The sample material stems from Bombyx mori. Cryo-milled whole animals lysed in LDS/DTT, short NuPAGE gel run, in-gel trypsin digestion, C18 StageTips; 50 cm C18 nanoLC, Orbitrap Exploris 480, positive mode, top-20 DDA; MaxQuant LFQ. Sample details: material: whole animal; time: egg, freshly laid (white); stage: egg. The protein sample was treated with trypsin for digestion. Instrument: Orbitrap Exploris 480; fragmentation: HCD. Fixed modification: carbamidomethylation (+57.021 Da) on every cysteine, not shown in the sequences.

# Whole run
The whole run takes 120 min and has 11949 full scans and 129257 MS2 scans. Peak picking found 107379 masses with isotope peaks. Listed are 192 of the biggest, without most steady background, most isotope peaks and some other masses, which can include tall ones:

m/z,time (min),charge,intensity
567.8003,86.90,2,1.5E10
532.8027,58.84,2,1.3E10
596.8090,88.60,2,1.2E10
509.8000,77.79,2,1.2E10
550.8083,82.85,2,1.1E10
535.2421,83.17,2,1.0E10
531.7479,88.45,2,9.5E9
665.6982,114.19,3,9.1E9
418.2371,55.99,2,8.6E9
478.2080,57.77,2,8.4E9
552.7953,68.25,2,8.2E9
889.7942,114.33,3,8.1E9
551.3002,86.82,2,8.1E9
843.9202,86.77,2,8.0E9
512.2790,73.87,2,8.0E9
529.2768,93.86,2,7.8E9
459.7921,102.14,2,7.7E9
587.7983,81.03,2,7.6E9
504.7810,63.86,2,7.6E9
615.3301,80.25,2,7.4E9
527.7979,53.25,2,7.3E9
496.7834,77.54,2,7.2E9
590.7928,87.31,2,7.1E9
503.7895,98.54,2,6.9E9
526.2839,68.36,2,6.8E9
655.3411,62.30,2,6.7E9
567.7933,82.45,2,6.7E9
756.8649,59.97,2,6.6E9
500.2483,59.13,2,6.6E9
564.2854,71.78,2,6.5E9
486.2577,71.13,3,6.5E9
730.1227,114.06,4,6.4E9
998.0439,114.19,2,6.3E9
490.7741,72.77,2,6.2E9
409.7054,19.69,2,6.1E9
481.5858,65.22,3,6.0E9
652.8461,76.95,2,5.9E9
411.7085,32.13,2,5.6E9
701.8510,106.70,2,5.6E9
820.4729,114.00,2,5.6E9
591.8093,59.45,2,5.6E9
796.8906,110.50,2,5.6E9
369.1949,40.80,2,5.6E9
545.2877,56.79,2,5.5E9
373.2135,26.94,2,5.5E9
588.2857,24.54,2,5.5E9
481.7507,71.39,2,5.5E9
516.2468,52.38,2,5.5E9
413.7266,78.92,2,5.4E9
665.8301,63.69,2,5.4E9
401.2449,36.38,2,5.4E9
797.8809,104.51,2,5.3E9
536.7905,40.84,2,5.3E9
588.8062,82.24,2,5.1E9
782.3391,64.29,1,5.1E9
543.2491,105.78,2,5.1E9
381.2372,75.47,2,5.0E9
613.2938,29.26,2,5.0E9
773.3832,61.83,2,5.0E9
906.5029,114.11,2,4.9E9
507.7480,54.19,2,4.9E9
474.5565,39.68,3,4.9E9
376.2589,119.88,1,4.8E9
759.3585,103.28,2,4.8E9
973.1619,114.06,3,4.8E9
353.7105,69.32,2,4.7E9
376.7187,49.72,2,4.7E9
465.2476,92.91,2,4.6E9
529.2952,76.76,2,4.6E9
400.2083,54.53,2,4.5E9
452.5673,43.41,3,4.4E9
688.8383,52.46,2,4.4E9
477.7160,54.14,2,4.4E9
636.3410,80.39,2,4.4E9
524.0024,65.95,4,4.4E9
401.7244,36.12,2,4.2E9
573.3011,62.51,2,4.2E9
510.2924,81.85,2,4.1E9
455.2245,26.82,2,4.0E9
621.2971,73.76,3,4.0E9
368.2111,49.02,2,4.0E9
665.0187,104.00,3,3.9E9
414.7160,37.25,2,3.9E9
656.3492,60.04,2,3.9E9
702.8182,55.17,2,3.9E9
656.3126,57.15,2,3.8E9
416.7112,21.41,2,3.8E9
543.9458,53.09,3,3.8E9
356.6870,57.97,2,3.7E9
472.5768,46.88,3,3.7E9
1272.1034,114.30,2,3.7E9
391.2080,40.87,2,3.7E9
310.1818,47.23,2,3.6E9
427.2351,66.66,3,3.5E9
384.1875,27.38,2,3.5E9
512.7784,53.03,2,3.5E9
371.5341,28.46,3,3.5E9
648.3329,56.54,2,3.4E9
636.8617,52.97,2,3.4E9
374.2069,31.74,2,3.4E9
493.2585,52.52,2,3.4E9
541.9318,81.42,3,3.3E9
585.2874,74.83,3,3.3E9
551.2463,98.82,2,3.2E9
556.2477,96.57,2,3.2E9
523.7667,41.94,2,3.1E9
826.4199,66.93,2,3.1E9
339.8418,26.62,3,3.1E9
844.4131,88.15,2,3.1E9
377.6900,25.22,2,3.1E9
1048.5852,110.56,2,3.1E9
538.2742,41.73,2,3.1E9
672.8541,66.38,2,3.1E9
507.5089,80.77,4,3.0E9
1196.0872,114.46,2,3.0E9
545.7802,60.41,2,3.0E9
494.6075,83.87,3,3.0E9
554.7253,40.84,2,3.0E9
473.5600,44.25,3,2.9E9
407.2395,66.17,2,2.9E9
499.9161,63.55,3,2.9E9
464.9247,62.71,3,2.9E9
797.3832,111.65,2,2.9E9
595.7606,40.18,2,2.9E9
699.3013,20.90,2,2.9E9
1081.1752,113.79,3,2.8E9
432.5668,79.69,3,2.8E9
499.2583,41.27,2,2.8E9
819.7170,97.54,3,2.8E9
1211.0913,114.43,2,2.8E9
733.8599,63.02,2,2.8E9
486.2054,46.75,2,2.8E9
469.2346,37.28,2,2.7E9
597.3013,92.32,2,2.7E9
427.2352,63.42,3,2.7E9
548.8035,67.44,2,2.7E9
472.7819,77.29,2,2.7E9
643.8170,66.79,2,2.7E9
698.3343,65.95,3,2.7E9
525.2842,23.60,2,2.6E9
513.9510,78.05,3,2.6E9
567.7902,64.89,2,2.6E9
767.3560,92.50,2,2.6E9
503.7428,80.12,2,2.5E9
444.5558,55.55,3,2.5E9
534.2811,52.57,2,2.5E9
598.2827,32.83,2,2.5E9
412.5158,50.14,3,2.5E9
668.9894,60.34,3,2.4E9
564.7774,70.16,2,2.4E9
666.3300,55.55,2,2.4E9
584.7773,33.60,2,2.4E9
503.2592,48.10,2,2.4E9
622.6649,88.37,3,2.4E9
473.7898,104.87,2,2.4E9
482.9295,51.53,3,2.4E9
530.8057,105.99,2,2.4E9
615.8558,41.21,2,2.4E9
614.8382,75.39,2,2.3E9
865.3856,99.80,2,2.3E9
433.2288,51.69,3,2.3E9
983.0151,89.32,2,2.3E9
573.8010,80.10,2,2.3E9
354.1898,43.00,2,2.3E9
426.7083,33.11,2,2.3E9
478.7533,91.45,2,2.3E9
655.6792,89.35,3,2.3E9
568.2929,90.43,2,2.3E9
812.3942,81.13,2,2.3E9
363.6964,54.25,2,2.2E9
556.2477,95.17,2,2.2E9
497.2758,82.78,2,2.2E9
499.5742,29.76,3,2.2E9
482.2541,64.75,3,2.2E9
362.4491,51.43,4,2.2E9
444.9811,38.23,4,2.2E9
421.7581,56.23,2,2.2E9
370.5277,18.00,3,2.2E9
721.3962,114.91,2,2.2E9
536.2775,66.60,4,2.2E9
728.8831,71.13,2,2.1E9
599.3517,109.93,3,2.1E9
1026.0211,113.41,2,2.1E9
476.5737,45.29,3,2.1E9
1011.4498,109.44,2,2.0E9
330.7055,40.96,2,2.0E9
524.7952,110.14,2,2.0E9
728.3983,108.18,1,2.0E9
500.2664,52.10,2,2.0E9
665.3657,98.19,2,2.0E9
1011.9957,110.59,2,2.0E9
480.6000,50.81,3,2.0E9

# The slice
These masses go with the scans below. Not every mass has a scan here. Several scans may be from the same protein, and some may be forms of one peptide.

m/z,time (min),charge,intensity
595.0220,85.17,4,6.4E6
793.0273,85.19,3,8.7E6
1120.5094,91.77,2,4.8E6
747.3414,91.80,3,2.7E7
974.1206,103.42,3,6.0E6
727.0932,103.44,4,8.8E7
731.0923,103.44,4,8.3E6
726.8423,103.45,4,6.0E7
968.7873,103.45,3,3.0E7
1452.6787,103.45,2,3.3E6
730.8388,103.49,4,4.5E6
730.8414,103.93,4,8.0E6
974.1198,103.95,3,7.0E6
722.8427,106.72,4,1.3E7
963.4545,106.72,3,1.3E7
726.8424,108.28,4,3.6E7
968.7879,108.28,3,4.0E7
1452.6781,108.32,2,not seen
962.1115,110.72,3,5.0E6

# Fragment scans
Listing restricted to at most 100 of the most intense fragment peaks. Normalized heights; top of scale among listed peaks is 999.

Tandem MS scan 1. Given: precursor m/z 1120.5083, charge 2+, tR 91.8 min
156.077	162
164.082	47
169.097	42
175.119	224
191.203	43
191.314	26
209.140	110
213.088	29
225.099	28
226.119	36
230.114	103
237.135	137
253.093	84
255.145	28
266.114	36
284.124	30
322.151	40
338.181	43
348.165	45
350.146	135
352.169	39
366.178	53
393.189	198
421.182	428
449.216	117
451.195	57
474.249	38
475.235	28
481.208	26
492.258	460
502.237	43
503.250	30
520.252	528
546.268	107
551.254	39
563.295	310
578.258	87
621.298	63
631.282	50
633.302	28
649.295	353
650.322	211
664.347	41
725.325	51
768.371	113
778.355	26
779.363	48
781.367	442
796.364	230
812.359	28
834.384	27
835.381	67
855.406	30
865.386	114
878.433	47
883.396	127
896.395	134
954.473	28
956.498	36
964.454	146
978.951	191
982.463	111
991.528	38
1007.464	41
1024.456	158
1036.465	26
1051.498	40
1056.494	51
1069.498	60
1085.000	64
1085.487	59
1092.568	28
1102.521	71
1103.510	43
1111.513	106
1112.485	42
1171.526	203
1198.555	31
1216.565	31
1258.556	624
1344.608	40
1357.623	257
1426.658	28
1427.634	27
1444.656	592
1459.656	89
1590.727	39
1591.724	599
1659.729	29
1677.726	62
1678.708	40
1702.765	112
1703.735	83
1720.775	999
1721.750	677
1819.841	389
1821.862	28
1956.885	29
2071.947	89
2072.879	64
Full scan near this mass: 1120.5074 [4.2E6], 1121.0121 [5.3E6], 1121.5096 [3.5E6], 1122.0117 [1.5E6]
Best hit: APDHVEFSVSFQDMSPQYR
ID confidence: confident
Close rivals: n/a
Protein: Vitellogenin (VG, Q27309)
Ion assignments: y14 = 1720.775, y10 = 1258.556, y13 = 1591.724, y12 = 1444.656, b5 = 520.252, a5 = 492.258, y6 = 781.367, b4 = 421.182, y15 = 1819.841, b6 = 649.295, y4 = 563.295, y11 = 1357.623, b7 = 796.364, y1 = 175.119, y5 = 650.322, y9 = 1171.526, a4 = 393.189, y16++ = 978.951, y8 = 1024.456, b9-H2O = 964.454, int. HV = 237.135, int. PDH = 350.146, y7 = 896.395, b8 = 883.396, y3-NH3 = 449.216, b8-H2O = 865.386, a7 = 768.371, y14-H2O = 1702.765, b9 = 982.463, int. HV-CO = 209.140, y4-NH3 = 546.268, parent-H2O++ = 1111.513, b13 = 1459.656, int. PDHVE = 578.258, int. DH = 253.093, y14-NH3 = 1703.735, y18++ = 1085.000, a6 = 621.298, b15 = 1677.726, b10 = 1069.498, int. HVE = 366.178, int. PDHVEF = 725.325, b6-H2O = 631.282, int. HVE-H2O = 348.165, b5-H2O = 502.237, y2 = 338.181, b2 = 169.097, int. PQ = 226.119, b3-H2O = 266.114, b11-H2O = 1198.555, b11 = 1216.565, b3 = 284.124, a8 = 855.406, y16 = 1956.885, int. PD = 213.088, int. DH-CO = 225.099, y5-NH3 = 633.302, a9 = 954.473, y12-NH3 = 1427.634, b7-H2O = 778.355, y17++ = 1036.465, int. DHVE = 481.208

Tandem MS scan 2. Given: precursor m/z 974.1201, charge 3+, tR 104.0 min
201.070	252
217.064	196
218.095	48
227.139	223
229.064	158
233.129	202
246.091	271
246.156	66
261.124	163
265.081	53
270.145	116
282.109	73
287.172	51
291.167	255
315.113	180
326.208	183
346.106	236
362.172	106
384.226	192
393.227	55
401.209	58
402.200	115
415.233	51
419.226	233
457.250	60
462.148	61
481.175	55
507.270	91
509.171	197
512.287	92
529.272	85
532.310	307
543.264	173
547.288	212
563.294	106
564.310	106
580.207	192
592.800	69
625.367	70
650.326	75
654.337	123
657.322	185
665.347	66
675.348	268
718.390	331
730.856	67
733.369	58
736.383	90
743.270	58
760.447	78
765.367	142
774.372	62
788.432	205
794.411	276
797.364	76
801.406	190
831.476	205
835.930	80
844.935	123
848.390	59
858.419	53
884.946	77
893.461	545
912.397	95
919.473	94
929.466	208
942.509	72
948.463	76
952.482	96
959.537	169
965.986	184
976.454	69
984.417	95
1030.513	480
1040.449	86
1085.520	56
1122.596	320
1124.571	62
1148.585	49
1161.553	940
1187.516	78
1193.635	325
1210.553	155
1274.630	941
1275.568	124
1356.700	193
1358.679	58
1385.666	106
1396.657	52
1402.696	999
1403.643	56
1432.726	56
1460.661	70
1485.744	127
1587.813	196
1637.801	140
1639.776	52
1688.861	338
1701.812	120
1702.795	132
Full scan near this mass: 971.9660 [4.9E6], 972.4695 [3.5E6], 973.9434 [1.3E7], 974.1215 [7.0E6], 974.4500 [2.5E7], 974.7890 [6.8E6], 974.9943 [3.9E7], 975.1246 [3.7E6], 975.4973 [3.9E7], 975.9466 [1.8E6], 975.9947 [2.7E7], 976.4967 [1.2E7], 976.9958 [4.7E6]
Best hit: [Acetyl]-AIVMAHAPDHVEFSVSFQDM[Oxidation]SPQYR
ID confidence: doubtful
Close rivals: n/a
Protein: Vitellogenin (VG, Q27309), if the peptide is right
Ion assignments: b2 = 227.139, b12++ = 657.322, b3 = 326.208, b10++ = 543.264, y10-CH4SO = 1210.553, b14-H2O++ = 765.367, y4 = 563.294, y7 = 912.397, b7 = 736.383, y8 = 1040.449, y9 = 1187.516, b9 = 948.463, y6 = 797.364, y5 = 650.326, y12 = 1460.661, y8-CH4SO = 976.454, b11++ = 592.800, b13++ = 730.856, b6 = 665.347, b14++ = 774.372, b4 = 457.250, y7-CH4SO = 848.390, y6-CH4SO = 733.369, b10 = 1085.520, b16-H2O++ = 858.419, y12-CH4SO = 1396.657

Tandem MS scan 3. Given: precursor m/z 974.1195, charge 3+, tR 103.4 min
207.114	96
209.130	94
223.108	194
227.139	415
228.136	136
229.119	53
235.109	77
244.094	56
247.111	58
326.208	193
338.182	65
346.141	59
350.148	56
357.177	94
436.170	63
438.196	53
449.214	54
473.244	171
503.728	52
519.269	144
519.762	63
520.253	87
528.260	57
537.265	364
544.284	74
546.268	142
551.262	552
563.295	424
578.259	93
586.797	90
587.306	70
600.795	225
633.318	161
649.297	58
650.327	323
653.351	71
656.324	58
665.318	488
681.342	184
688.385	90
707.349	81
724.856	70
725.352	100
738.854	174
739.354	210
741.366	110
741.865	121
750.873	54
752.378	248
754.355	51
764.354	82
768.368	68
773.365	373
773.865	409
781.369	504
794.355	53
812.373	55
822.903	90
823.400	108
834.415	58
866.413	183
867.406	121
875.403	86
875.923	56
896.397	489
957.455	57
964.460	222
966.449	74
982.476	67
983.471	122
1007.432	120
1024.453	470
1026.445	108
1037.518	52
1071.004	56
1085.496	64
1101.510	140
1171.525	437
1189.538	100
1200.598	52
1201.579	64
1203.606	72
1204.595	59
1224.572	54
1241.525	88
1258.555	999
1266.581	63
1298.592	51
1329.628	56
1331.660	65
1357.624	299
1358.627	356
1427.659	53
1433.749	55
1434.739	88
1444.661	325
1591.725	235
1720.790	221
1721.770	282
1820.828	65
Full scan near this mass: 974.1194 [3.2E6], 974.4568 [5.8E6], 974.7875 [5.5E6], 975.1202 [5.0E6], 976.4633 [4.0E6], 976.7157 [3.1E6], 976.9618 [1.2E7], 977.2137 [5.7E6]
Against scan 1, this peptide measures about 680.33 Da heavier. Shared peaks include scan 1's y6, y7, y8, y9, y10, y11, y12 and y13. Shifted by that mass: that scan's b3 to 964.460 (b9 here), b4 to 1101.510 (b10 here), b6 to 1329.628 (b12 here).
Best hit: [Acetyl]-AIVM[Oxidation]AHAPDHVEFSVSFQDMSPQYR
ID confidence: fairly confident
Close rivals: n/a
Protein: Vitellogenin (VG, Q27309)
Ion assignments: y10 = 1258.555, b10++ = 551.262, y6 = 781.369, y7 = 896.397, b12++ = 665.318, y8 = 1024.453, y9 = 1171.525, y4 = 563.295, b2 = 227.139, b14-H2O++ iso1 = 773.865, b14-H2O++ = 773.365, y11 iso1 = 1358.627, y12 = 1444.661, y5 = 650.327, y11 = 1357.624, b7 = 752.378, y13 = 1591.725, b11++ = 600.795, b9 = 964.460, b13++ iso1 = 739.354, b3 = 326.208, b6 = 681.342, b16-H2O++ = 866.413, b13++ = 738.854, b4 = 473.244, y4-NH3 = 546.268, b10 = 1101.510, y8-NH3 = 1007.432, b15-H2O++ iso1 = 823.400, int. FS-CO = 207.114, b2-H2O = 209.130, int. PDHVE = 578.259, b15-H2O++ = 822.903, y10-NH3 = 1241.525, int. FS = 235.109, b5 = 544.284, a6 = 653.351, y2 = 338.182, int. VM[Oxidation] = 247.111, b12 = 1329.628, int. QD = 244.094, int. PDH = 350.148, y3-NH3 = 449.214, int. VE = 229.119, b10-CH4SO = 1037.518, y8-H2O++ = 503.728

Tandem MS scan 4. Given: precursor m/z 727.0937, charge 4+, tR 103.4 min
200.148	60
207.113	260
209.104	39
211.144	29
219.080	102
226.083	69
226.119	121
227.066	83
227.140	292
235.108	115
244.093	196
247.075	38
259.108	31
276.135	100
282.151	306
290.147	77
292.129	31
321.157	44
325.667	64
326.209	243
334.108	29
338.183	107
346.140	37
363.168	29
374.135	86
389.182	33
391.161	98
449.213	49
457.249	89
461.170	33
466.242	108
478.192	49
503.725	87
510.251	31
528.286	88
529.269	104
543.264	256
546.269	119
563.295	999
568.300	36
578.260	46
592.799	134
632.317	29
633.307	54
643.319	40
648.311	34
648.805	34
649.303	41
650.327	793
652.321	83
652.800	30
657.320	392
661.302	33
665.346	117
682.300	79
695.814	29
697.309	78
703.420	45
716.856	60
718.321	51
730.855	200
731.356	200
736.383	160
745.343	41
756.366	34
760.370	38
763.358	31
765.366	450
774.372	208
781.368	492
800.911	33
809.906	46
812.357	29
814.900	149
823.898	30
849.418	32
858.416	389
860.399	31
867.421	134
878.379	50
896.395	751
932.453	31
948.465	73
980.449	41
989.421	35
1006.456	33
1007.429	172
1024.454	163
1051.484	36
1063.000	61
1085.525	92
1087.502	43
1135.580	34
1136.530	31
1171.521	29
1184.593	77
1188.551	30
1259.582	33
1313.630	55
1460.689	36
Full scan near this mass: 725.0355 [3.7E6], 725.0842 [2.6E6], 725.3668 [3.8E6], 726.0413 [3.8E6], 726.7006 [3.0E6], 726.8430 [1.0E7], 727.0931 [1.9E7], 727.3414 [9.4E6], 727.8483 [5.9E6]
Best hit: [Carbamyl]-AIVMAHAPDHVEFSVSFQDMSPQYR
ID confidence: doubtful
Close rivals: n/a
Protein: Vitellogenin (VG, Q27309), if the peptide is right
Ion assignments: y4 = 563.295, y5 = 650.327, y7 = 896.395, y6 = 781.368, y4++ = 282.151, int. FS-CO = 207.113, b13++ = 731.356, int. QD = 244.093, y8-NH3 = 1007.429, y8 = 1024.454, int. PQ = 226.119, y4-NH3 = 546.269, int. FS = 235.108, y3 = 466.242, y2 = 338.183, int. MS = 219.080, int. FQ = 276.135, int. FQD = 391.161, y8-H2O++ = 503.725, y5++ = 325.667, b19++ = 1063.000, y5-NH3 = 633.307, y7-H2O = 878.379, y3-NH3 = 449.213, int. SFQD = 478.192, int. PDHVE = 578.260, y2-NH3 = 321.157, int. AH = 209.104, int. DM = 247.075, int. PQY = 389.182, int. QY = 292.129, y6-H2O = 763.358, b17-H2O++ = 932.453, y5-H2O = 632.317, y9 = 1171.521, int. SFQ = 363.168, int. DMS = 334.108

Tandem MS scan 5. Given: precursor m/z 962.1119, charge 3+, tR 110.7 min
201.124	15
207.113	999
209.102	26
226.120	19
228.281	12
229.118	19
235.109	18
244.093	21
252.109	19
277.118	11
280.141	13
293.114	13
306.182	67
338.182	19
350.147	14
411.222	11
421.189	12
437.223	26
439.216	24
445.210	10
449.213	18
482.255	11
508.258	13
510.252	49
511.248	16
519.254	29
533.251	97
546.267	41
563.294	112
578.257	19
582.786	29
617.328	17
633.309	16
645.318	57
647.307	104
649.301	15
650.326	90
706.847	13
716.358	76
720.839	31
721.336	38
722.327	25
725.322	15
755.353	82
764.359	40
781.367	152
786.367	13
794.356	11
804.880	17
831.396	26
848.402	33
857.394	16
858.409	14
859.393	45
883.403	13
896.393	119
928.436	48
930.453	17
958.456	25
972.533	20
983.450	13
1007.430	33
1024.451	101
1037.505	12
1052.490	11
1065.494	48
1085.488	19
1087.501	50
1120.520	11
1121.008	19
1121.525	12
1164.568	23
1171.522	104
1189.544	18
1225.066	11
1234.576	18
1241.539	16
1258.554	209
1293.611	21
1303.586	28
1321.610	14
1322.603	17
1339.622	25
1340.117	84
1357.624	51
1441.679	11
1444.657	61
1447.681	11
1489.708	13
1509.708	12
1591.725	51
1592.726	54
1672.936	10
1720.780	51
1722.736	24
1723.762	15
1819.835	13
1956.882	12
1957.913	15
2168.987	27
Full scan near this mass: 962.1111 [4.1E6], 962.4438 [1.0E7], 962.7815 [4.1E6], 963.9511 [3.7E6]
Best hit: no confident match

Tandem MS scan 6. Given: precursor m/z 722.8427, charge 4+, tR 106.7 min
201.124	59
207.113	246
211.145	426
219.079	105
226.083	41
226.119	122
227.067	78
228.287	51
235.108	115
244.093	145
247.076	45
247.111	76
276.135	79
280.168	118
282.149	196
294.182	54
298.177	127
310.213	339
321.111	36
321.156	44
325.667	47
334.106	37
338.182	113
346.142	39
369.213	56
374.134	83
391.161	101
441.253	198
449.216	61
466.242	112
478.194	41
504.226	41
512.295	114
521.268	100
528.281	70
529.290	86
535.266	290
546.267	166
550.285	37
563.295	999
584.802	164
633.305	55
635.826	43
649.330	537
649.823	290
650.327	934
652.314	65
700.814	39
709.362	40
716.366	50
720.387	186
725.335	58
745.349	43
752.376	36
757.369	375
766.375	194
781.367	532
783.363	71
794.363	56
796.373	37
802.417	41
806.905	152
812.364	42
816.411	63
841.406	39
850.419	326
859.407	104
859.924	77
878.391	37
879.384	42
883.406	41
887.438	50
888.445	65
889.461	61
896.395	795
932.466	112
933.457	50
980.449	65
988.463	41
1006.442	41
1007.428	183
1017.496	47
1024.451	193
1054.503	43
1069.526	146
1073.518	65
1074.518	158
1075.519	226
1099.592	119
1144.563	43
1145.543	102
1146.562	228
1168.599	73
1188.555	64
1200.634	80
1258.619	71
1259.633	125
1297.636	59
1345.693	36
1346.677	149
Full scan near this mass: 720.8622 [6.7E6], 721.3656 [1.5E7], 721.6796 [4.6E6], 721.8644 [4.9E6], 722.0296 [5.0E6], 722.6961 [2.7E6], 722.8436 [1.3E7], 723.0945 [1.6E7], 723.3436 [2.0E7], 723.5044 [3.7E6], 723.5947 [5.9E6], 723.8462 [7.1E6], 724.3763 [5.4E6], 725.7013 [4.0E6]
Against scan 1, the neutral mass is about 648.34 Da heavier. The peaks in common include that scan's y2, y4, y5, y6, y7 and y8. Moved by the same mass: that scan's b3 to 932.466 (b9 here), b4 to 1069.526 (b10 here), b5 to 1168.599 (b11 here), b6 to 1297.636 (b12 here).
Best hit: [Delta:H(2)C(2)]-AIVMAHAPDHVEFSVSFQDMSPQYR
ID confidence: fairly confident
Close rivals: n/a
Protein: Vitellogenin (VG, Q27309)
Ion assignments: y4 = 563.295, y5 = 650.327, y7 = 896.395, y6 = 781.367, b2 = 211.145, b14-H2O++ = 757.369, b3 = 310.213, b16-H2O++ = 850.419, b10++ = 535.266, int. FS-CO = 207.113, b4 = 441.253, y4++ = 282.149, b14++ = 766.375, y8 = 1024.451, b7 = 720.387, y8-NH3 = 1007.428, y4-NH3 = 546.267, b11++ = 584.802, b15-H2O++ = 806.905, b10 = 1069.526, int. QD = 244.093, int. PQ = 226.119, int. FS = 235.108, b5 = 512.295, y2 = 338.182, y3 = 466.242, b9 = 932.466, int. MS = 219.079, int. FQD = 391.161, int. FQ = 276.135, b11 = 1168.599, y3-NH3 = 449.216, b12 = 1297.636, y5-NH3 = 633.305, y5++ = 325.667, int. DM = 247.076, y2-NH3 = 321.156, b19++ = 1054.503, y8-H2O = 1006.442, int. SFQD = 478.194, y13++ = 796.373, int. DMS = 334.106, y7-H2O = 878.391

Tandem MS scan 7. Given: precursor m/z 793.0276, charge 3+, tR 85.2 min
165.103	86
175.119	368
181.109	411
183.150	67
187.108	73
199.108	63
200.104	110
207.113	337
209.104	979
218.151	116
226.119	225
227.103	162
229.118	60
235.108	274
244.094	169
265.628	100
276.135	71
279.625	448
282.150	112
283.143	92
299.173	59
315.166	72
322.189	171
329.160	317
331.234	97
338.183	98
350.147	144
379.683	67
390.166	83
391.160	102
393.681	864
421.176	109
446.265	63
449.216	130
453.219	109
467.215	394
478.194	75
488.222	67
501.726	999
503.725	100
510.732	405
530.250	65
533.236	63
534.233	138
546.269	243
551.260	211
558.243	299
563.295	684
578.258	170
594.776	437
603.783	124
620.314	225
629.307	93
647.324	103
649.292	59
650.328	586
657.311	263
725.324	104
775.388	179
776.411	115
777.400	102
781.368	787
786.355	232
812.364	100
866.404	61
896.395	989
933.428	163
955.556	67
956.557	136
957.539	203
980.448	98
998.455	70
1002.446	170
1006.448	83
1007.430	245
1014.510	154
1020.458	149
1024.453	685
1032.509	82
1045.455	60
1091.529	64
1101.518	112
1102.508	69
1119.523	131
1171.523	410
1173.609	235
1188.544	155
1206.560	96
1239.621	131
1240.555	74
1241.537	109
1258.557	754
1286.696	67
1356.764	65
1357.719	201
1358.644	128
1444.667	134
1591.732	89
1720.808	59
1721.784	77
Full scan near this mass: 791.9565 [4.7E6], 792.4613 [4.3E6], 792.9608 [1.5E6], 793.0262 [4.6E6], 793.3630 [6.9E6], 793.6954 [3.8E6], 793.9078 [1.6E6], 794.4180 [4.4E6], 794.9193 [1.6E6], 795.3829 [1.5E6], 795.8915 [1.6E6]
Compared with scan 1, the neutral mass is about 137.06 Da heavier. Shared peaks include scan 1's y5, y6, y7, y8, y9, y10, y12 and y13. Shifted by that mass: scan 1's b4 to 558.243 (b5 here), b5 to 657.311 (b6 here), b6 to 786.355 (b7 here), b7 to 933.428 (b8 here), b8 to 1020.458 (b9 here).
Best hit: HAPDHVEFSVSFQDMSPQYR
ID confidence: confident
Close rivals: n/a
Protein: Vitellogenin (VG, Q27309)
Ion assignments: b9-H2O++ = 501.726, y7 = 896.395, b2 = 209.104, b7++ = 393.681, y6 = 781.368, y10 = 1258.557, y8 = 1024.453, y4 = 563.295, y5 = 650.328, b5++ = 279.625, b11-H2O++ = 594.776, a2 = 181.109, y9 = 1171.523, b9++ = 510.732, b8++ = 467.215, y1 = 175.119, int. FS-CO = 207.113, b6++ = 329.160, b5 = 558.243, int. FS = 235.108, b6 = 657.311, y8-NH3 = 1007.430, y4-NH3 = 546.269, b7 = 786.355, int. PQ = 226.119, b10-H2O++ = 551.260, int. PDHVE = 578.258, b9-H2O = 1002.446, int. QD = 244.094, b8 = 933.428, b11-H2O = 1188.544, b9 = 1020.458, int. PDH = 350.147, y12 = 1444.667, b10 = 1119.523, y3-NH3 = 449.216, b11++ = 603.783, y4++ = 282.150, b10-H2O = 1101.518, y10-NH3 = 1241.537, int. PDHVEF = 725.324, int. FQD = 391.160, y8-H2O++ = 503.725, y2 = 338.183, b11 = 1206.560, y13 = 1591.732, y8-H2O = 1006.448, int. SFQD = 478.194, y10-H2O = 1240.555, int. SV = 187.108, int. FQ = 276.135, a5 = 530.250, a10 = 1091.529, int. VE = 229.118

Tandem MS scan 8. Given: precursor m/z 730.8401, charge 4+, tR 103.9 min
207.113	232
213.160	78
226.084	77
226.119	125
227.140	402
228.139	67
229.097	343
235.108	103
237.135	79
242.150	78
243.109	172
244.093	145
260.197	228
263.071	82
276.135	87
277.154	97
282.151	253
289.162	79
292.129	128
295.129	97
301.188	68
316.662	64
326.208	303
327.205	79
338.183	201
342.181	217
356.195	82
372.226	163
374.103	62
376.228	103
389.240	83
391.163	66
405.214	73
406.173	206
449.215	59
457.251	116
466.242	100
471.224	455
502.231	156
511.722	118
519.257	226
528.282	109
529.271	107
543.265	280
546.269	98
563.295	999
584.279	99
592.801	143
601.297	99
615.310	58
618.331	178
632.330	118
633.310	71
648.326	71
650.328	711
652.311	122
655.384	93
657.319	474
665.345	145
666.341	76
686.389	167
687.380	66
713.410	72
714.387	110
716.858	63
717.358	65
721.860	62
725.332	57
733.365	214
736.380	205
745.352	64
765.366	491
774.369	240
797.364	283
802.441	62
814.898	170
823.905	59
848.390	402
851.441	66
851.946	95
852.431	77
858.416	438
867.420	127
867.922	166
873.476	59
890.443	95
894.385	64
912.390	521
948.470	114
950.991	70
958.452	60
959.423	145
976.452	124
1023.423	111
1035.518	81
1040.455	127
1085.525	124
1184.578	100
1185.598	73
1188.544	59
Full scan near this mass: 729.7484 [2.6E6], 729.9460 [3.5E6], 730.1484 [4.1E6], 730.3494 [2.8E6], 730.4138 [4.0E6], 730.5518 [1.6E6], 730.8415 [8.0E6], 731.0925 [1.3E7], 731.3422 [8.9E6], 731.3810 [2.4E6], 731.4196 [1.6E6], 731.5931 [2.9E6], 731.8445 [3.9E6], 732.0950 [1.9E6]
Same neutral mass as scan 3, at another charge and at about the same time. A modification may sit on another residue here, which would move the fragments between the two sites. Shared peaks include scan 3's b2, b3, y2, y4 and y5.
Best hit: [Acetyl]-AIVMAHAPDHVEFSVSFQDM[Oxidation]SPQYR
ID confidence: fairly confident
Close rivals: n/a
Protein: Vitellogenin (VG, Q27309)
Ion assignments: y4 = 563.295, y5 = 650.328, y7 = 912.390, b14-H2O++ = 765.366, b12++ = 657.319, b16-H2O++ = 858.416, b2 = 227.140, y7-CH4SO = 848.390, b3 = 326.208, y6 = 797.364, b10++ = 543.265, y4++ = 282.151, b14++ = 774.369, int. FS-CO = 207.113, y6-CH4SO = 733.365, b7 = 736.380, y2 = 338.183, b15-H2O++ = 814.898, b16++ iso1 = 867.922, b6 = 665.345, int. QD = 244.093, b11++ = 592.801, int. QY = 292.129, b16++ = 867.420, y8 = 1040.455, int. PQ = 226.119, y8-CH4SO = 976.452, b10 = 1085.525, y8-H2O++ = 511.722, b4 = 457.251, b9 = 948.470, y8-NH3 = 1023.423, b5 = 528.282, int. FS = 235.108, y3 = 466.242, y4-NH3 = 546.269, int. FQ = 276.135, int. DM[Oxidation] = 263.071, int. HV = 237.135, int. IV = 213.160, int. FQD = 391.163, y7-H2O = 894.385, y5-H2O++ = 316.662, y3-NH3 = 449.215, b15++ = 823.905, int. PDHVEF = 725.332

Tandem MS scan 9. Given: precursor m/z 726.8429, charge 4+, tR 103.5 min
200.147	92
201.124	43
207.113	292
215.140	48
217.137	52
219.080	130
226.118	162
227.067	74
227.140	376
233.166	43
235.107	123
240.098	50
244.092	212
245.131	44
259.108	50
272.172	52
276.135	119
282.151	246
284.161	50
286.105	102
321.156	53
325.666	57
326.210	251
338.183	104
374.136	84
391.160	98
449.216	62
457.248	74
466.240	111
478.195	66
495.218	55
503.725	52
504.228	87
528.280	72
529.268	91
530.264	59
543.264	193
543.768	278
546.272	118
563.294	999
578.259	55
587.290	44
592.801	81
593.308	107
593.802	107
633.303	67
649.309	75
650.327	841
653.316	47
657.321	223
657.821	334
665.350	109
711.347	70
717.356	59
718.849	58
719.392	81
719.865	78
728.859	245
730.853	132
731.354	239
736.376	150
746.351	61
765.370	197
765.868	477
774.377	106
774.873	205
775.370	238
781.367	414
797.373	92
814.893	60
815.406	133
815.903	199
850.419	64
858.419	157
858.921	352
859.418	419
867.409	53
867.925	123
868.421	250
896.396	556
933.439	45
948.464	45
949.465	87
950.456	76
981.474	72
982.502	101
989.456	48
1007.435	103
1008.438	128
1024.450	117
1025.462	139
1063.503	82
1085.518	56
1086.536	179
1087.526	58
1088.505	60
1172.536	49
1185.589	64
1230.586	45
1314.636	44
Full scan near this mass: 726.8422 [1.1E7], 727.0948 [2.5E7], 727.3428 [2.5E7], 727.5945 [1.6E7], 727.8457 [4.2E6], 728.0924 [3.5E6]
Relative to scan 8, the neutral mass is about 15.99 Da lighter. Recurring here: scan 8's b12++, b14++, b16++, y2, y3, y4, y4++ and y5. Moved by the same mass: that scan's y6 to 781.367, y7 to 896.396, y8 to 1024.450.
Best hit: [Acetyl]-AIVMAHAPDHVEFSVSFQDMSPQYR
ID confidence: fairly confident
Close rivals: n/a
Protein: Vitellogenin (VG, Q27309)
Ion assignments: y4 = 563.294, y5 = 650.327, y7 = 896.396, y6 = 781.367, b2 = 227.140, b12++ iso1 = 657.821, int. FS-CO = 207.113, b3 = 326.210, y4++ = 282.151, b12++ = 657.321, int. QD = 244.092, b14-H2O++ = 765.370, b10++ = 543.264, int. PQ = 226.118, b16-H2O++ = 858.419, b7 = 736.376, y8 iso1 = 1025.462, b13++ = 730.853, int. MS = 219.080, y8-NH3 iso1 = 1008.438, int. FS = 235.107, int. FQ = 276.135, y4-NH3 = 546.272, y8 = 1024.450, y3 = 466.240, b6 = 665.350, b11++ iso1 = 593.308, b14++ = 774.377, y2 = 338.183, y8-NH3 = 1007.435, int. FQD = 391.160, b11++ = 592.801, b4 = 457.248, b5 = 528.280, y5-NH3 = 633.303, int. SFQD = 478.195, y3-NH3 = 449.216, b15-H2O++ = 814.893, y5++ = 325.666, b10 = 1085.518, int. PDHVE = 578.259, y2-NH3 = 321.156, b16++ = 867.409, y8-H2O++ = 503.725, b9 = 948.464

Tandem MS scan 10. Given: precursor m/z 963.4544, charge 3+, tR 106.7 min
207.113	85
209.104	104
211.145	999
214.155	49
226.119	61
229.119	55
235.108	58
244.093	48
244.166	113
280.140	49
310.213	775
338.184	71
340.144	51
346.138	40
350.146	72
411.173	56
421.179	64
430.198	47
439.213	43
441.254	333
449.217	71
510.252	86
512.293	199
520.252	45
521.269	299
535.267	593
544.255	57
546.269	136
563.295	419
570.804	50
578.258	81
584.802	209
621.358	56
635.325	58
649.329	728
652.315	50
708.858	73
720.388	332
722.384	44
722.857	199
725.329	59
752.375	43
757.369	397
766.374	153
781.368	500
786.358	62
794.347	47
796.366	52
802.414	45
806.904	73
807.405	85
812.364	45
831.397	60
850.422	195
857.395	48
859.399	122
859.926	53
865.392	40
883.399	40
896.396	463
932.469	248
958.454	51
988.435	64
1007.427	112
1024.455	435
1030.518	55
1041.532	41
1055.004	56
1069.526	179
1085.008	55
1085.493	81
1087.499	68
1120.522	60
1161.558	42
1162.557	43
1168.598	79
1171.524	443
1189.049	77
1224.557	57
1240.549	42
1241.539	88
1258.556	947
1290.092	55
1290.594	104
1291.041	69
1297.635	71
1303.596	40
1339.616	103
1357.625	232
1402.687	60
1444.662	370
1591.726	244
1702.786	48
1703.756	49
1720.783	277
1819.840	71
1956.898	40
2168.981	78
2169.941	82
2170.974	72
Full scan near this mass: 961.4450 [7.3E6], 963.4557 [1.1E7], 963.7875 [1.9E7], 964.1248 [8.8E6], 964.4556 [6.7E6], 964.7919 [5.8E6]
The same neutral mass as scan 6, at another charge and at about the same time. The peaks in common include scan 6's b12, b14++, y2, y4, y6, y7, y8 and y13++.
Best hit: [Delta:H(2)C(2)]-AIVMAHAPDHVEFSVSFQDMSPQYR
ID confidence: fairly confident
Close rivals: n/a
Protein: Vitellogenin (VG, Q27309)
Ion assignments: b2 = 211.145, y10 = 1258.556, b3 = 310.213, b12++ = 649.329, b10++ = 535.267, y6 = 781.368, y7 = 896.396, y9 = 1171.524, y8 = 1024.455, y4 = 563.295, b14-H2O++ = 757.369, y12 = 1444.662, b4 = 441.254, b7 = 720.388, y14 = 1720.783, b9 = 932.469, y13 = 1591.726, y11 = 1357.625, b11++ = 584.802, b5 = 512.293, b13++ = 722.857, b16-H2O++ = 850.422, b10 = 1069.526, b14++ = 766.374, y4-NH3 = 546.269, y8-NH3 = 1007.427, int. AH = 209.104, y23++ = 1339.616, y10-NH3 = 1241.539, b15-H2O++ iso1 = 807.405, int. FS-CO = 207.113, int. PDHVE = 578.258, b11 = 1168.598, y18 = 2168.981, y20++ = 1189.049, b15-H2O++ = 806.904, int. PDH = 350.146, y3-NH3 = 449.217, b12 = 1297.635, y2 = 338.184, y15 = 1819.840, int. PQ = 226.119, int. PDHVEF = 725.329, int. FS = 235.108, y21++ = 1224.557, int. VE = 229.119, y13++ = 796.366, int. MAH = 340.144, y14-NH3 = 1703.756, int. AHA = 280.140, int. QD = 244.093, int. VMAH = 439.213, y10-H2O = 1240.549, a10 = 1041.532, y16 = 1956.898

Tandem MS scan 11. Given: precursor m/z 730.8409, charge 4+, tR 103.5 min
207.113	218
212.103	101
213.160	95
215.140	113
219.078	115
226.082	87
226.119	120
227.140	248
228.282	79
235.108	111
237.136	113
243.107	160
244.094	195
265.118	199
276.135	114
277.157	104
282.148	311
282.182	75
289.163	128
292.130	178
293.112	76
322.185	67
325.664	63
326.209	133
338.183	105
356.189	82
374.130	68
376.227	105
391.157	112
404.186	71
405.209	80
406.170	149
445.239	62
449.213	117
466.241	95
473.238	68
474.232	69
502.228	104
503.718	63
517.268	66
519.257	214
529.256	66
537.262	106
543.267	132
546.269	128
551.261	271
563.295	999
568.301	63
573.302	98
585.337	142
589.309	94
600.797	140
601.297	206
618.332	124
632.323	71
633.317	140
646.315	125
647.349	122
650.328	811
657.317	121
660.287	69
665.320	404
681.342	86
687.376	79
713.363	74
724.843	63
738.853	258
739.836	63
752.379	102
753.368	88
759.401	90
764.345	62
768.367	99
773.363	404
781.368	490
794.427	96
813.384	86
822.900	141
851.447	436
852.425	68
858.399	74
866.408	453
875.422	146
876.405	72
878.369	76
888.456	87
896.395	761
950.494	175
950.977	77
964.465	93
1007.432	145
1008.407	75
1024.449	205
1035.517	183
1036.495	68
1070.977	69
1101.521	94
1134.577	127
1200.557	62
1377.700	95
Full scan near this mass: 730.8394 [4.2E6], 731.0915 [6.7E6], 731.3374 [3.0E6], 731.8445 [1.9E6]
The same neutral mass as scan 3, at another charge and at about the same time. Shared peaks include that scan's b12++, b13++, y2, y4, y5, y6, y7 and y8.
Best hit: [Acetyl]-AIVM[Oxidation]AHAPDHVEFSVSFQDMSPQYR
ID confidence: leaning
Close rivals: [Acetyl]-AIVMAH[Oxidation]APDHVEFSVSFQDMSPQYR, doubtful
Positional isomers that this scan does not fully resolve.
Protein: Vitellogenin (VG, Q27309)
Ion assignments, taking the likeliest candidate: y4 = 563.295, y5 = 650.328, y7 = 896.395, y6 = 781.368, b16-H2O++ = 866.408, b14-H2O++ = 773.363, b12++ = 665.320, y4++ = 282.148, b10++ = 551.261, b13++ = 738.853, b2 = 227.140, int. FS-CO = 207.113, b11++ iso1 = 601.297, y8 = 1024.449, int. QD = 244.094, int. QY = 292.130, b16++ = 875.422, y8-NH3 = 1007.432, b15-H2O++ = 822.900, b11++ = 600.797, b3 = 326.209, y4-NH3 = 546.269, int. PQ = 226.119, y3-NH3 = 449.213, int. FQ = 276.135, int. HV = 237.136, int. FS = 235.108, y2 = 338.183, b7 = 752.379, int. IV = 213.160, y3 = 466.241, b10 = 1101.521, b9 = 964.465, b6 = 681.342, y5-H2O = 632.323, y5++ = 325.664, y6-NH3 = 764.345

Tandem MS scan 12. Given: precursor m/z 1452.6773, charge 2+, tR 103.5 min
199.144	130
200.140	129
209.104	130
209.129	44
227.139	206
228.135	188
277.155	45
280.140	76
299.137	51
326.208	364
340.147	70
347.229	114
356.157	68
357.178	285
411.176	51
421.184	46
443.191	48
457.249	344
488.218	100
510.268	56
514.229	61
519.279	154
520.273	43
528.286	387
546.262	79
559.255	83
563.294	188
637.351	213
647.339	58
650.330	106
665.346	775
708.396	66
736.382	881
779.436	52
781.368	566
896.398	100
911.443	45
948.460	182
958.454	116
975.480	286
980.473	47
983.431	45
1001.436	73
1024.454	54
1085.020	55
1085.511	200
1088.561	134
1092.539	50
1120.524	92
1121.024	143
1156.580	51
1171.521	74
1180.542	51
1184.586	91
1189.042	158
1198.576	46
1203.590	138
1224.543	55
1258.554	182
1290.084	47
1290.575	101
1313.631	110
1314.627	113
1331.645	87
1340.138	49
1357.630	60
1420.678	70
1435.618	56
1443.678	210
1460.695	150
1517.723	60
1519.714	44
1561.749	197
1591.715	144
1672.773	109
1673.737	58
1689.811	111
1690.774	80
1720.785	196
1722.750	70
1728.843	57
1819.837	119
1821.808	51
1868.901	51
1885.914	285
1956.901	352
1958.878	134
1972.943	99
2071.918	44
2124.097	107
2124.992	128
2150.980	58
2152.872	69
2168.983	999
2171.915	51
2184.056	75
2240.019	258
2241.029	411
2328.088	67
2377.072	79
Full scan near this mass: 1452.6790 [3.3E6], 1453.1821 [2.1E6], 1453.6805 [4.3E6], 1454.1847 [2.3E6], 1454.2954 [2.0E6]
The same neutral mass as scan 9, in a different charge state and at about the same time. The peaks in common include scan 9's b7, b9, b10, y4, y5, y6, y7 and y8.
Best hit: [Acetyl]-AIVMAHAPDHVEFSVSFQDMSPQYR
ID confidence: fairly confident
Close rivals: n/a
Protein: Vitellogenin (VG, Q27309)
Ion assignments: y18 = 2168.983, b7 = 736.382, b6 = 665.346, y6 = 781.368, y19 iso1 = 2241.029, b5 = 528.286, b3 = 326.208, y16 = 1956.901, b4 = 457.249, y19 = 2240.019, a6 = 637.351, parent-H2O++ = 1443.678, b2 = 227.139, b10 = 1085.511, y14 = 1720.785, y4 = 563.294, b9 = 948.460, y10 = 1258.554, y20++ = 1189.042, b13 = 1460.695, y13 = 1591.715, y19++ iso1 = 1121.024, a2 = 199.144, int. AH = 209.104, y15 = 1819.837, b12 iso1 = 1314.627, b12 = 1313.631, y5 = 650.330, y22++ iso1 = 1290.575, y7 = 896.398, y19++ = 1120.524, b11 = 1184.586, y4-NH3 = 546.262, y20 = 2377.072, int. AHA = 280.140, y9 = 1171.521, int. MAH = 340.147, y11 = 1357.630, b6-H2O = 647.339, y18-H2O = 2150.980, b5-H2O = 510.268, y21++ = 1224.543, y8 = 1024.454, y20-NH3++ = 1180.542, y22++ = 1290.084, int. HAPD = 421.184, b2-H2O = 209.129, y17 = 2071.918

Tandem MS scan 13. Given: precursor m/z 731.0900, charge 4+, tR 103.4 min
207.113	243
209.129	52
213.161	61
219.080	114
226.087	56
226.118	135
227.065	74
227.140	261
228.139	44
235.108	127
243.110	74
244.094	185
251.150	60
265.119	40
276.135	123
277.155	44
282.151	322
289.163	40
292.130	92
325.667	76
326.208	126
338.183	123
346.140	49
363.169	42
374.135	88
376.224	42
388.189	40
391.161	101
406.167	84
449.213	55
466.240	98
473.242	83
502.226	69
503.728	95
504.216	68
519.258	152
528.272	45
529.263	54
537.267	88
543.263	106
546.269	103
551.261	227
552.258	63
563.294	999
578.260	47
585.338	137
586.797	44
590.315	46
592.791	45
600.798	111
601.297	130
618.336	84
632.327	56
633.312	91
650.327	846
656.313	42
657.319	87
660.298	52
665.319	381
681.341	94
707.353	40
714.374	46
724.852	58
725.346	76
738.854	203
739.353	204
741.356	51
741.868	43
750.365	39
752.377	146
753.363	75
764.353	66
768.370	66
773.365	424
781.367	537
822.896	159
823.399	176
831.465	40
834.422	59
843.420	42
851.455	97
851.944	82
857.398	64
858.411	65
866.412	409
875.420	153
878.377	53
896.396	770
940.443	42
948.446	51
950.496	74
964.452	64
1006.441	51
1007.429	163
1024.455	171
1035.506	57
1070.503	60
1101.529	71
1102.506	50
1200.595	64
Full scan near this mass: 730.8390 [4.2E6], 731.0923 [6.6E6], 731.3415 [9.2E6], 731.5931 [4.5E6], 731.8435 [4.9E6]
Best hit: [Carbamyl]-AIVM[Oxidation]AHAPDHVEFSVSFQDMSPQYR
ID confidence: doubtful
Close rivals: n/a
Protein: Vitellogenin (VG, Q27309), if the peptide is right
Ion assignments: y4 = 563.294, y5 = 650.327, y7 = 896.396, y6 = 781.367, y4++ = 282.151, int. FS-CO = 207.113, b13++ = 739.353, int. QD = 244.094, b15-H2O++ = 823.399, y8 = 1024.455, y8-NH3 = 1007.429, int. PQ = 226.118, b11++ = 601.297, int. FS = 235.108, y2 = 338.183, int. FQ = 276.135, int. M[Oxidation]A = 219.080, y4-NH3 = 546.269, int. FQD = 391.161, y3 = 466.240, y8-H2O++ = 503.728, int. QY = 292.130, b6-CH4SO = 618.336, y5++ = 325.667, y8-NH3++ = 504.216, int. IV = 213.161, y3-NH3 = 449.213, y7-H2O = 878.377, y8-H2O = 1006.441, b10 = 1102.506, int. PDHVE = 578.260, b17-H2O++ = 940.443, int. SFQ = 363.169

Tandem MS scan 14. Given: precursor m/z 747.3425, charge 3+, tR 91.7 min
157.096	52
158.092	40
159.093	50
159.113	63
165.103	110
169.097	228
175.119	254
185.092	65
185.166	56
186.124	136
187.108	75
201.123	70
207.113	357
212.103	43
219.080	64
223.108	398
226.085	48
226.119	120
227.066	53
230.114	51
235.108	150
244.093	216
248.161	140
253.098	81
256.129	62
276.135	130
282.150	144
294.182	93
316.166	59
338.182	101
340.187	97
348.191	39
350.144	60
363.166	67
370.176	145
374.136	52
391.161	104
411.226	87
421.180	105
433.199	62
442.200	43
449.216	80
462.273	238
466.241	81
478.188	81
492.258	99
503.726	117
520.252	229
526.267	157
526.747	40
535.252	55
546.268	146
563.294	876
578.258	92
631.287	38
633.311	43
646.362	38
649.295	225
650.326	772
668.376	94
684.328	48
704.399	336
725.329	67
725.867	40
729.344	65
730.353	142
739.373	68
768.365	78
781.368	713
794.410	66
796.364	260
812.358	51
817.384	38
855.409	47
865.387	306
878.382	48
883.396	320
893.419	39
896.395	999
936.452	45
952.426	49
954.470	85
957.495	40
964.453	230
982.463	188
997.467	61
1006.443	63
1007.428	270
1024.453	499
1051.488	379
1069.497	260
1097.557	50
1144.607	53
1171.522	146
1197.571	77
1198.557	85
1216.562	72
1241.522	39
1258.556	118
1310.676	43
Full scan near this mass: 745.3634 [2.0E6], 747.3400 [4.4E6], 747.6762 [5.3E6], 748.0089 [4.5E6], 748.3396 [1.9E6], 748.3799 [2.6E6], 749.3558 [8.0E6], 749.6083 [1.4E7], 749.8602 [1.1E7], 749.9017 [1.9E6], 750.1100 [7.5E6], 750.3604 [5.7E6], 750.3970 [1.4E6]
Same neutral mass as scan 1, in a different charge state and at about the same time. Shared peaks include that scan's y2, y4, y5, y6, y7, y8, y9 and y10.
Best hit: APDHVEFSVSFQDMSPQYR
ID confidence: confident
Close rivals: n/a
Protein: Vitellogenin (VG, Q27309)
Ion assignments: y7 = 896.395, y4 = 563.294, y5 = 650.326, y6 = 781.368, y8 = 1024.453, b10-H2O = 1051.488, int. FS-CO = 207.113, b8 = 883.396, b8-H2O = 865.387, y8-NH3 = 1007.428, b10 = 1069.497, b7 = 796.364, y1 = 175.119, b9-H2O = 964.453, b5 = 520.252, b2 = 169.097, b6 = 649.295, int. QD = 244.093, b9 = 982.463, int. FS = 235.108, y9 = 1171.522, y4-NH3 = 546.268, y4++ = 282.150, int. FQ = 276.135, int. PQ = 226.119, y10 = 1258.556, y8-H2O++ = 503.726, b4 = 421.180, int. FQD = 391.161, y2 = 338.182, a5 = 492.258, int. PDHVE = 578.258, b11-H2O = 1198.557, a9 = 954.470, y3 = 466.241, y3-NH3 = 449.216, a7 = 768.365, int. SV = 187.108, b11 = 1216.562, int. PDHVEF = 725.329, int. SFQ = 363.166, int. SP = 185.092, int. MS = 219.080, y8-H2O = 1006.443, int. SV-CO = 159.113, a3 = 256.129, b8-H2O++ = 433.199, int. PDH = 350.144, b10++ = 535.252, int. SP-CO = 157.096, y7-H2O = 878.382, b8++ = 442.200, y1-NH3 = 158.092, y10-NH3 = 1241.522, b6-H2O = 631.287

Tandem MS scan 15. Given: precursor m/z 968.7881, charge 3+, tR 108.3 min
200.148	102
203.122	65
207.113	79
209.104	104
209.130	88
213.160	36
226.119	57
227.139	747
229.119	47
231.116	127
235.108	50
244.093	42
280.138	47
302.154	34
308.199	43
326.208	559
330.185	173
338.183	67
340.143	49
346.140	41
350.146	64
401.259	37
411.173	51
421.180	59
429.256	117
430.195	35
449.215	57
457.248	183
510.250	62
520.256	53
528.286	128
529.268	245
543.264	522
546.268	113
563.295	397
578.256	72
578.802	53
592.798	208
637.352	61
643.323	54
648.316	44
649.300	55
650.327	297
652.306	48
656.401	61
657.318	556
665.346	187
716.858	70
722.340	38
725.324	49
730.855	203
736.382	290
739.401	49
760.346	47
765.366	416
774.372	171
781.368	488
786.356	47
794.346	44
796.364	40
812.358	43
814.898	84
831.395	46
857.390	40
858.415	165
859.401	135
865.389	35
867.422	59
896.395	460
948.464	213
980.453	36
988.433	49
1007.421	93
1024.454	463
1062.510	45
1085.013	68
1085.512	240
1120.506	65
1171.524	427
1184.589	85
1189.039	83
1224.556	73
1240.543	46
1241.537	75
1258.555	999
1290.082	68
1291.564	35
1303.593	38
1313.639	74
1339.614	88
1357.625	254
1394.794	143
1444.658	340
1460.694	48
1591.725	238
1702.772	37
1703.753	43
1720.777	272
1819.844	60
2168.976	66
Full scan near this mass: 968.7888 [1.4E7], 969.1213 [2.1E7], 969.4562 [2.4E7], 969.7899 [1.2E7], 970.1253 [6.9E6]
The same neutral mass as scan 9, at another charge, but 5 min later. Shared peaks include that scan's b14++, b16++, y2, y4, y5, y6, y7 and y8.
Best hit: [Acetyl]-AIVMAHAPDHVEFSVSFQDMSPQYR
ID confidence: fairly confident
Close rivals: n/a
Protein: Vitellogenin (VG, Q27309)
Ion assignments: y10 = 1258.555, b2 = 227.139, b3 = 326.208, b12++ = 657.318, b10++ = 543.264, y6 = 781.368, y8 = 1024.454, y7 = 896.395, y9 = 1171.524, b14-H2O++ = 765.366, y4 = 563.295, y12 = 1444.658, y5 = 650.327, b7 = 736.382, y14 = 1720.777, y11 = 1357.625, y13 = 1591.725, b9 = 948.464, b11++ = 592.798, b13++ = 730.855, b6 = 665.346, b4 = 457.248, b14++ = 774.372, b16-H2O++ = 858.415, b5 = 528.286, int. VM = 231.116, a4 = 429.256, y4-NH3 = 546.268, int. AH = 209.104, y8-NH3 = 1007.421, b2-H2O = 209.130, y23++ = 1339.614, b11 = 1184.589, b15-H2O++ = 814.898, y20++ = 1189.039, int. FS-CO = 207.113, y10-NH3 = 1241.537, b12 = 1313.639, y21++ = 1224.556, int. PDHVE = 578.256, y22++ = 1290.082, y2 = 338.183, y18 = 2168.976, y19++ = 1120.506, int. VM-CO = 203.122, int. PDH = 350.146, a6 = 637.352, y15 = 1819.844, b16++ = 867.422, y3-NH3 = 449.215, int. PQ = 226.119, int. FS = 235.108, int. MAH = 340.143, int. PDHVEF = 725.324, b13 = 1460.694, int. VE = 229.119, y10-H2O = 1240.543, b12-H2O++ = 648.316, b3-H2O = 308.199, y14-NH3 = 1703.753, int. QD = 244.093, y13++ = 796.364, int. IV = 213.160, int. VMA = 302.154

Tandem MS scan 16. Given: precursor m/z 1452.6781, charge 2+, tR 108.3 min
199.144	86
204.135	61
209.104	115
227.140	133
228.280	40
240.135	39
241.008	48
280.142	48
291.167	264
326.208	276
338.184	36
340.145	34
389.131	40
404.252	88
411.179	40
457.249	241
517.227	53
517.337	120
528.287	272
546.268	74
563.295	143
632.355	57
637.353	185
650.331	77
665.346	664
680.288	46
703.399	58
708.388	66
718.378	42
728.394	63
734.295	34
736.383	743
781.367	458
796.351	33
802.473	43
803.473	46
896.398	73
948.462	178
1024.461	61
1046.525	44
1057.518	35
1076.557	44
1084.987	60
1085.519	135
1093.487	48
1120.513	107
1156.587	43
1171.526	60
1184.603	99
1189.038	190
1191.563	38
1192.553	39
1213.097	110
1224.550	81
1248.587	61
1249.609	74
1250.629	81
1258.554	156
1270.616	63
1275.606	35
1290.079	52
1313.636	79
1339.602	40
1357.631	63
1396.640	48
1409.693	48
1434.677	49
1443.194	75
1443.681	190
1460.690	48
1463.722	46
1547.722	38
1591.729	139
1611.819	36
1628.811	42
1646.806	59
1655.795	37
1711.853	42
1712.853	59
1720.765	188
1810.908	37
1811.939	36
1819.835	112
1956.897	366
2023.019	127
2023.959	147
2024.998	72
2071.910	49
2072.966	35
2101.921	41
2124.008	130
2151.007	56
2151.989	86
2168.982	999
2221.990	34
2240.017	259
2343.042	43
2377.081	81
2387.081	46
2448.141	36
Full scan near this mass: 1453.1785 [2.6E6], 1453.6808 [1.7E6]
The same neutral mass as scan 15, in a different charge state and at about the same time. The peaks in common include that scan's y14, y15, y18, y19++, y20++, y21++, y22++ and y23++.
Best hit: [Acetyl]-AIVMAHAPDHVEFSVSFQDMSPQYR
ID confidence: fairly confident
Close rivals: n/a
Protein: Vitellogenin (VG, Q27309)
Ion assignments: y18 = 2168.982, b7 = 736.383, b6 = 665.346, y6 = 781.367, y16 = 1956.897, b3 = 326.208, b5 = 528.287, y19 = 2240.017, b4 = 457.249, y20++ = 1189.038, parent-H2O++ = 1443.681, y14 = 1720.765, a6 = 637.353, b9 = 948.462, y10 = 1258.554, y4 = 563.295, y13 = 1591.729, b10 = 1085.519, b2 = 227.140, b19 = 2124.008, int. AH = 209.104, y15 = 1819.835, y19++ = 1120.513, b11 = 1184.603, a2 = 199.144, y20 = 2377.081, y21++ = 1224.550, b12 = 1313.636, y5 = 650.331, y4-NH3 = 546.268, y7 = 896.398, a7 = 708.388, y11 = 1357.631, y8 = 1024.461, y18++ = 1084.987, y9 = 1171.526, b15 = 1646.806, y22++ = 1290.079, y17 = 2071.910, int. AHA = 280.142, b13 = 1460.690, b15-H2O = 1628.811, b7-H2O = 718.378, int. MAHA = 411.179, y23++ = 1339.602, b14 = 1547.722, y2 = 338.184, y21 = 2448.141, y19-H2O = 2221.990, int. MAH = 340.145

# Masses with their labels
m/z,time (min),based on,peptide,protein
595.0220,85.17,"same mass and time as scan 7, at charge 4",HAPDHVEFSVSFQDMSPQYR,VG
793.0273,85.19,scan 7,HAPDHVEFSVSFQDMSPQYR,VG
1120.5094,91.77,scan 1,APDHVEFSVSFQDMSPQYR,VG
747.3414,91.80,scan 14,APDHVEFSVSFQDMSPQYR,VG
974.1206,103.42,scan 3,[Acetyl]-AIVM[Oxidation]AHAPDHVEFSVSFQDMSPQYR,VG
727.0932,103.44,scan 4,[Carbamyl]-AIVMAHAPDHVEFSVSFQDMSPQYR (only a guess),"VG, if the peptide is right"
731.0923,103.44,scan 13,[Carbamyl]-AIVM[Oxidation]AHAPDHVEFSVSFQDMSPQYR (only a guess),"VG, if the peptide is right"
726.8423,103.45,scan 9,[Acetyl]-AIVMAHAPDHVEFSVSFQDMSPQYR,VG
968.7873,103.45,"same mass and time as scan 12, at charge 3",[Acetyl]-AIVMAHAPDHVEFSVSFQDMSPQYR,VG
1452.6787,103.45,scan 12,[Acetyl]-AIVMAHAPDHVEFSVSFQDMSPQYR,VG
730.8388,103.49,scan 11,[Acetyl]-AIVM[Oxidation]AHAPDHVEFSVSFQDMSPQYR (site uncertain),VG
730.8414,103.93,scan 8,[Acetyl]-AIVMAHAPDHVEFSVSFQDM[Oxidation]SPQYR,VG
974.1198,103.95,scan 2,[Acetyl]-AIVMAHAPDHVEFSVSFQDM[Oxidation]SPQYR (only a guess),"VG, if the peptide is right"
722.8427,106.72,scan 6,[Delta:H(2)C(2)]-AIVMAHAPDHVEFSVSFQDMSPQYR,VG
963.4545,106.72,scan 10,[Delta:H(2)C(2)]-AIVMAHAPDHVEFSVSFQDMSPQYR,VG
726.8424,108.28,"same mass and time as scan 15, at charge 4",[Acetyl]-AIVMAHAPDHVEFSVSFQDMSPQYR,VG
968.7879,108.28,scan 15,[Acetyl]-AIVMAHAPDHVEFSVSFQDMSPQYR,VG
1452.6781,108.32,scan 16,[Acetyl]-AIVMAHAPDHVEFSVSFQDMSPQYR,VG
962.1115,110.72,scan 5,unassigned,-

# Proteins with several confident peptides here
- Scans 1, 3, 6, 7, 8, 9, 10, 11, 12, 14, 15 and 16: 3 peptides of Vitellogenin (VG, Q27309). These scans cover residues 1332-1356 of its 1782 residues. Scans 2, 4 and 13 may belong here too.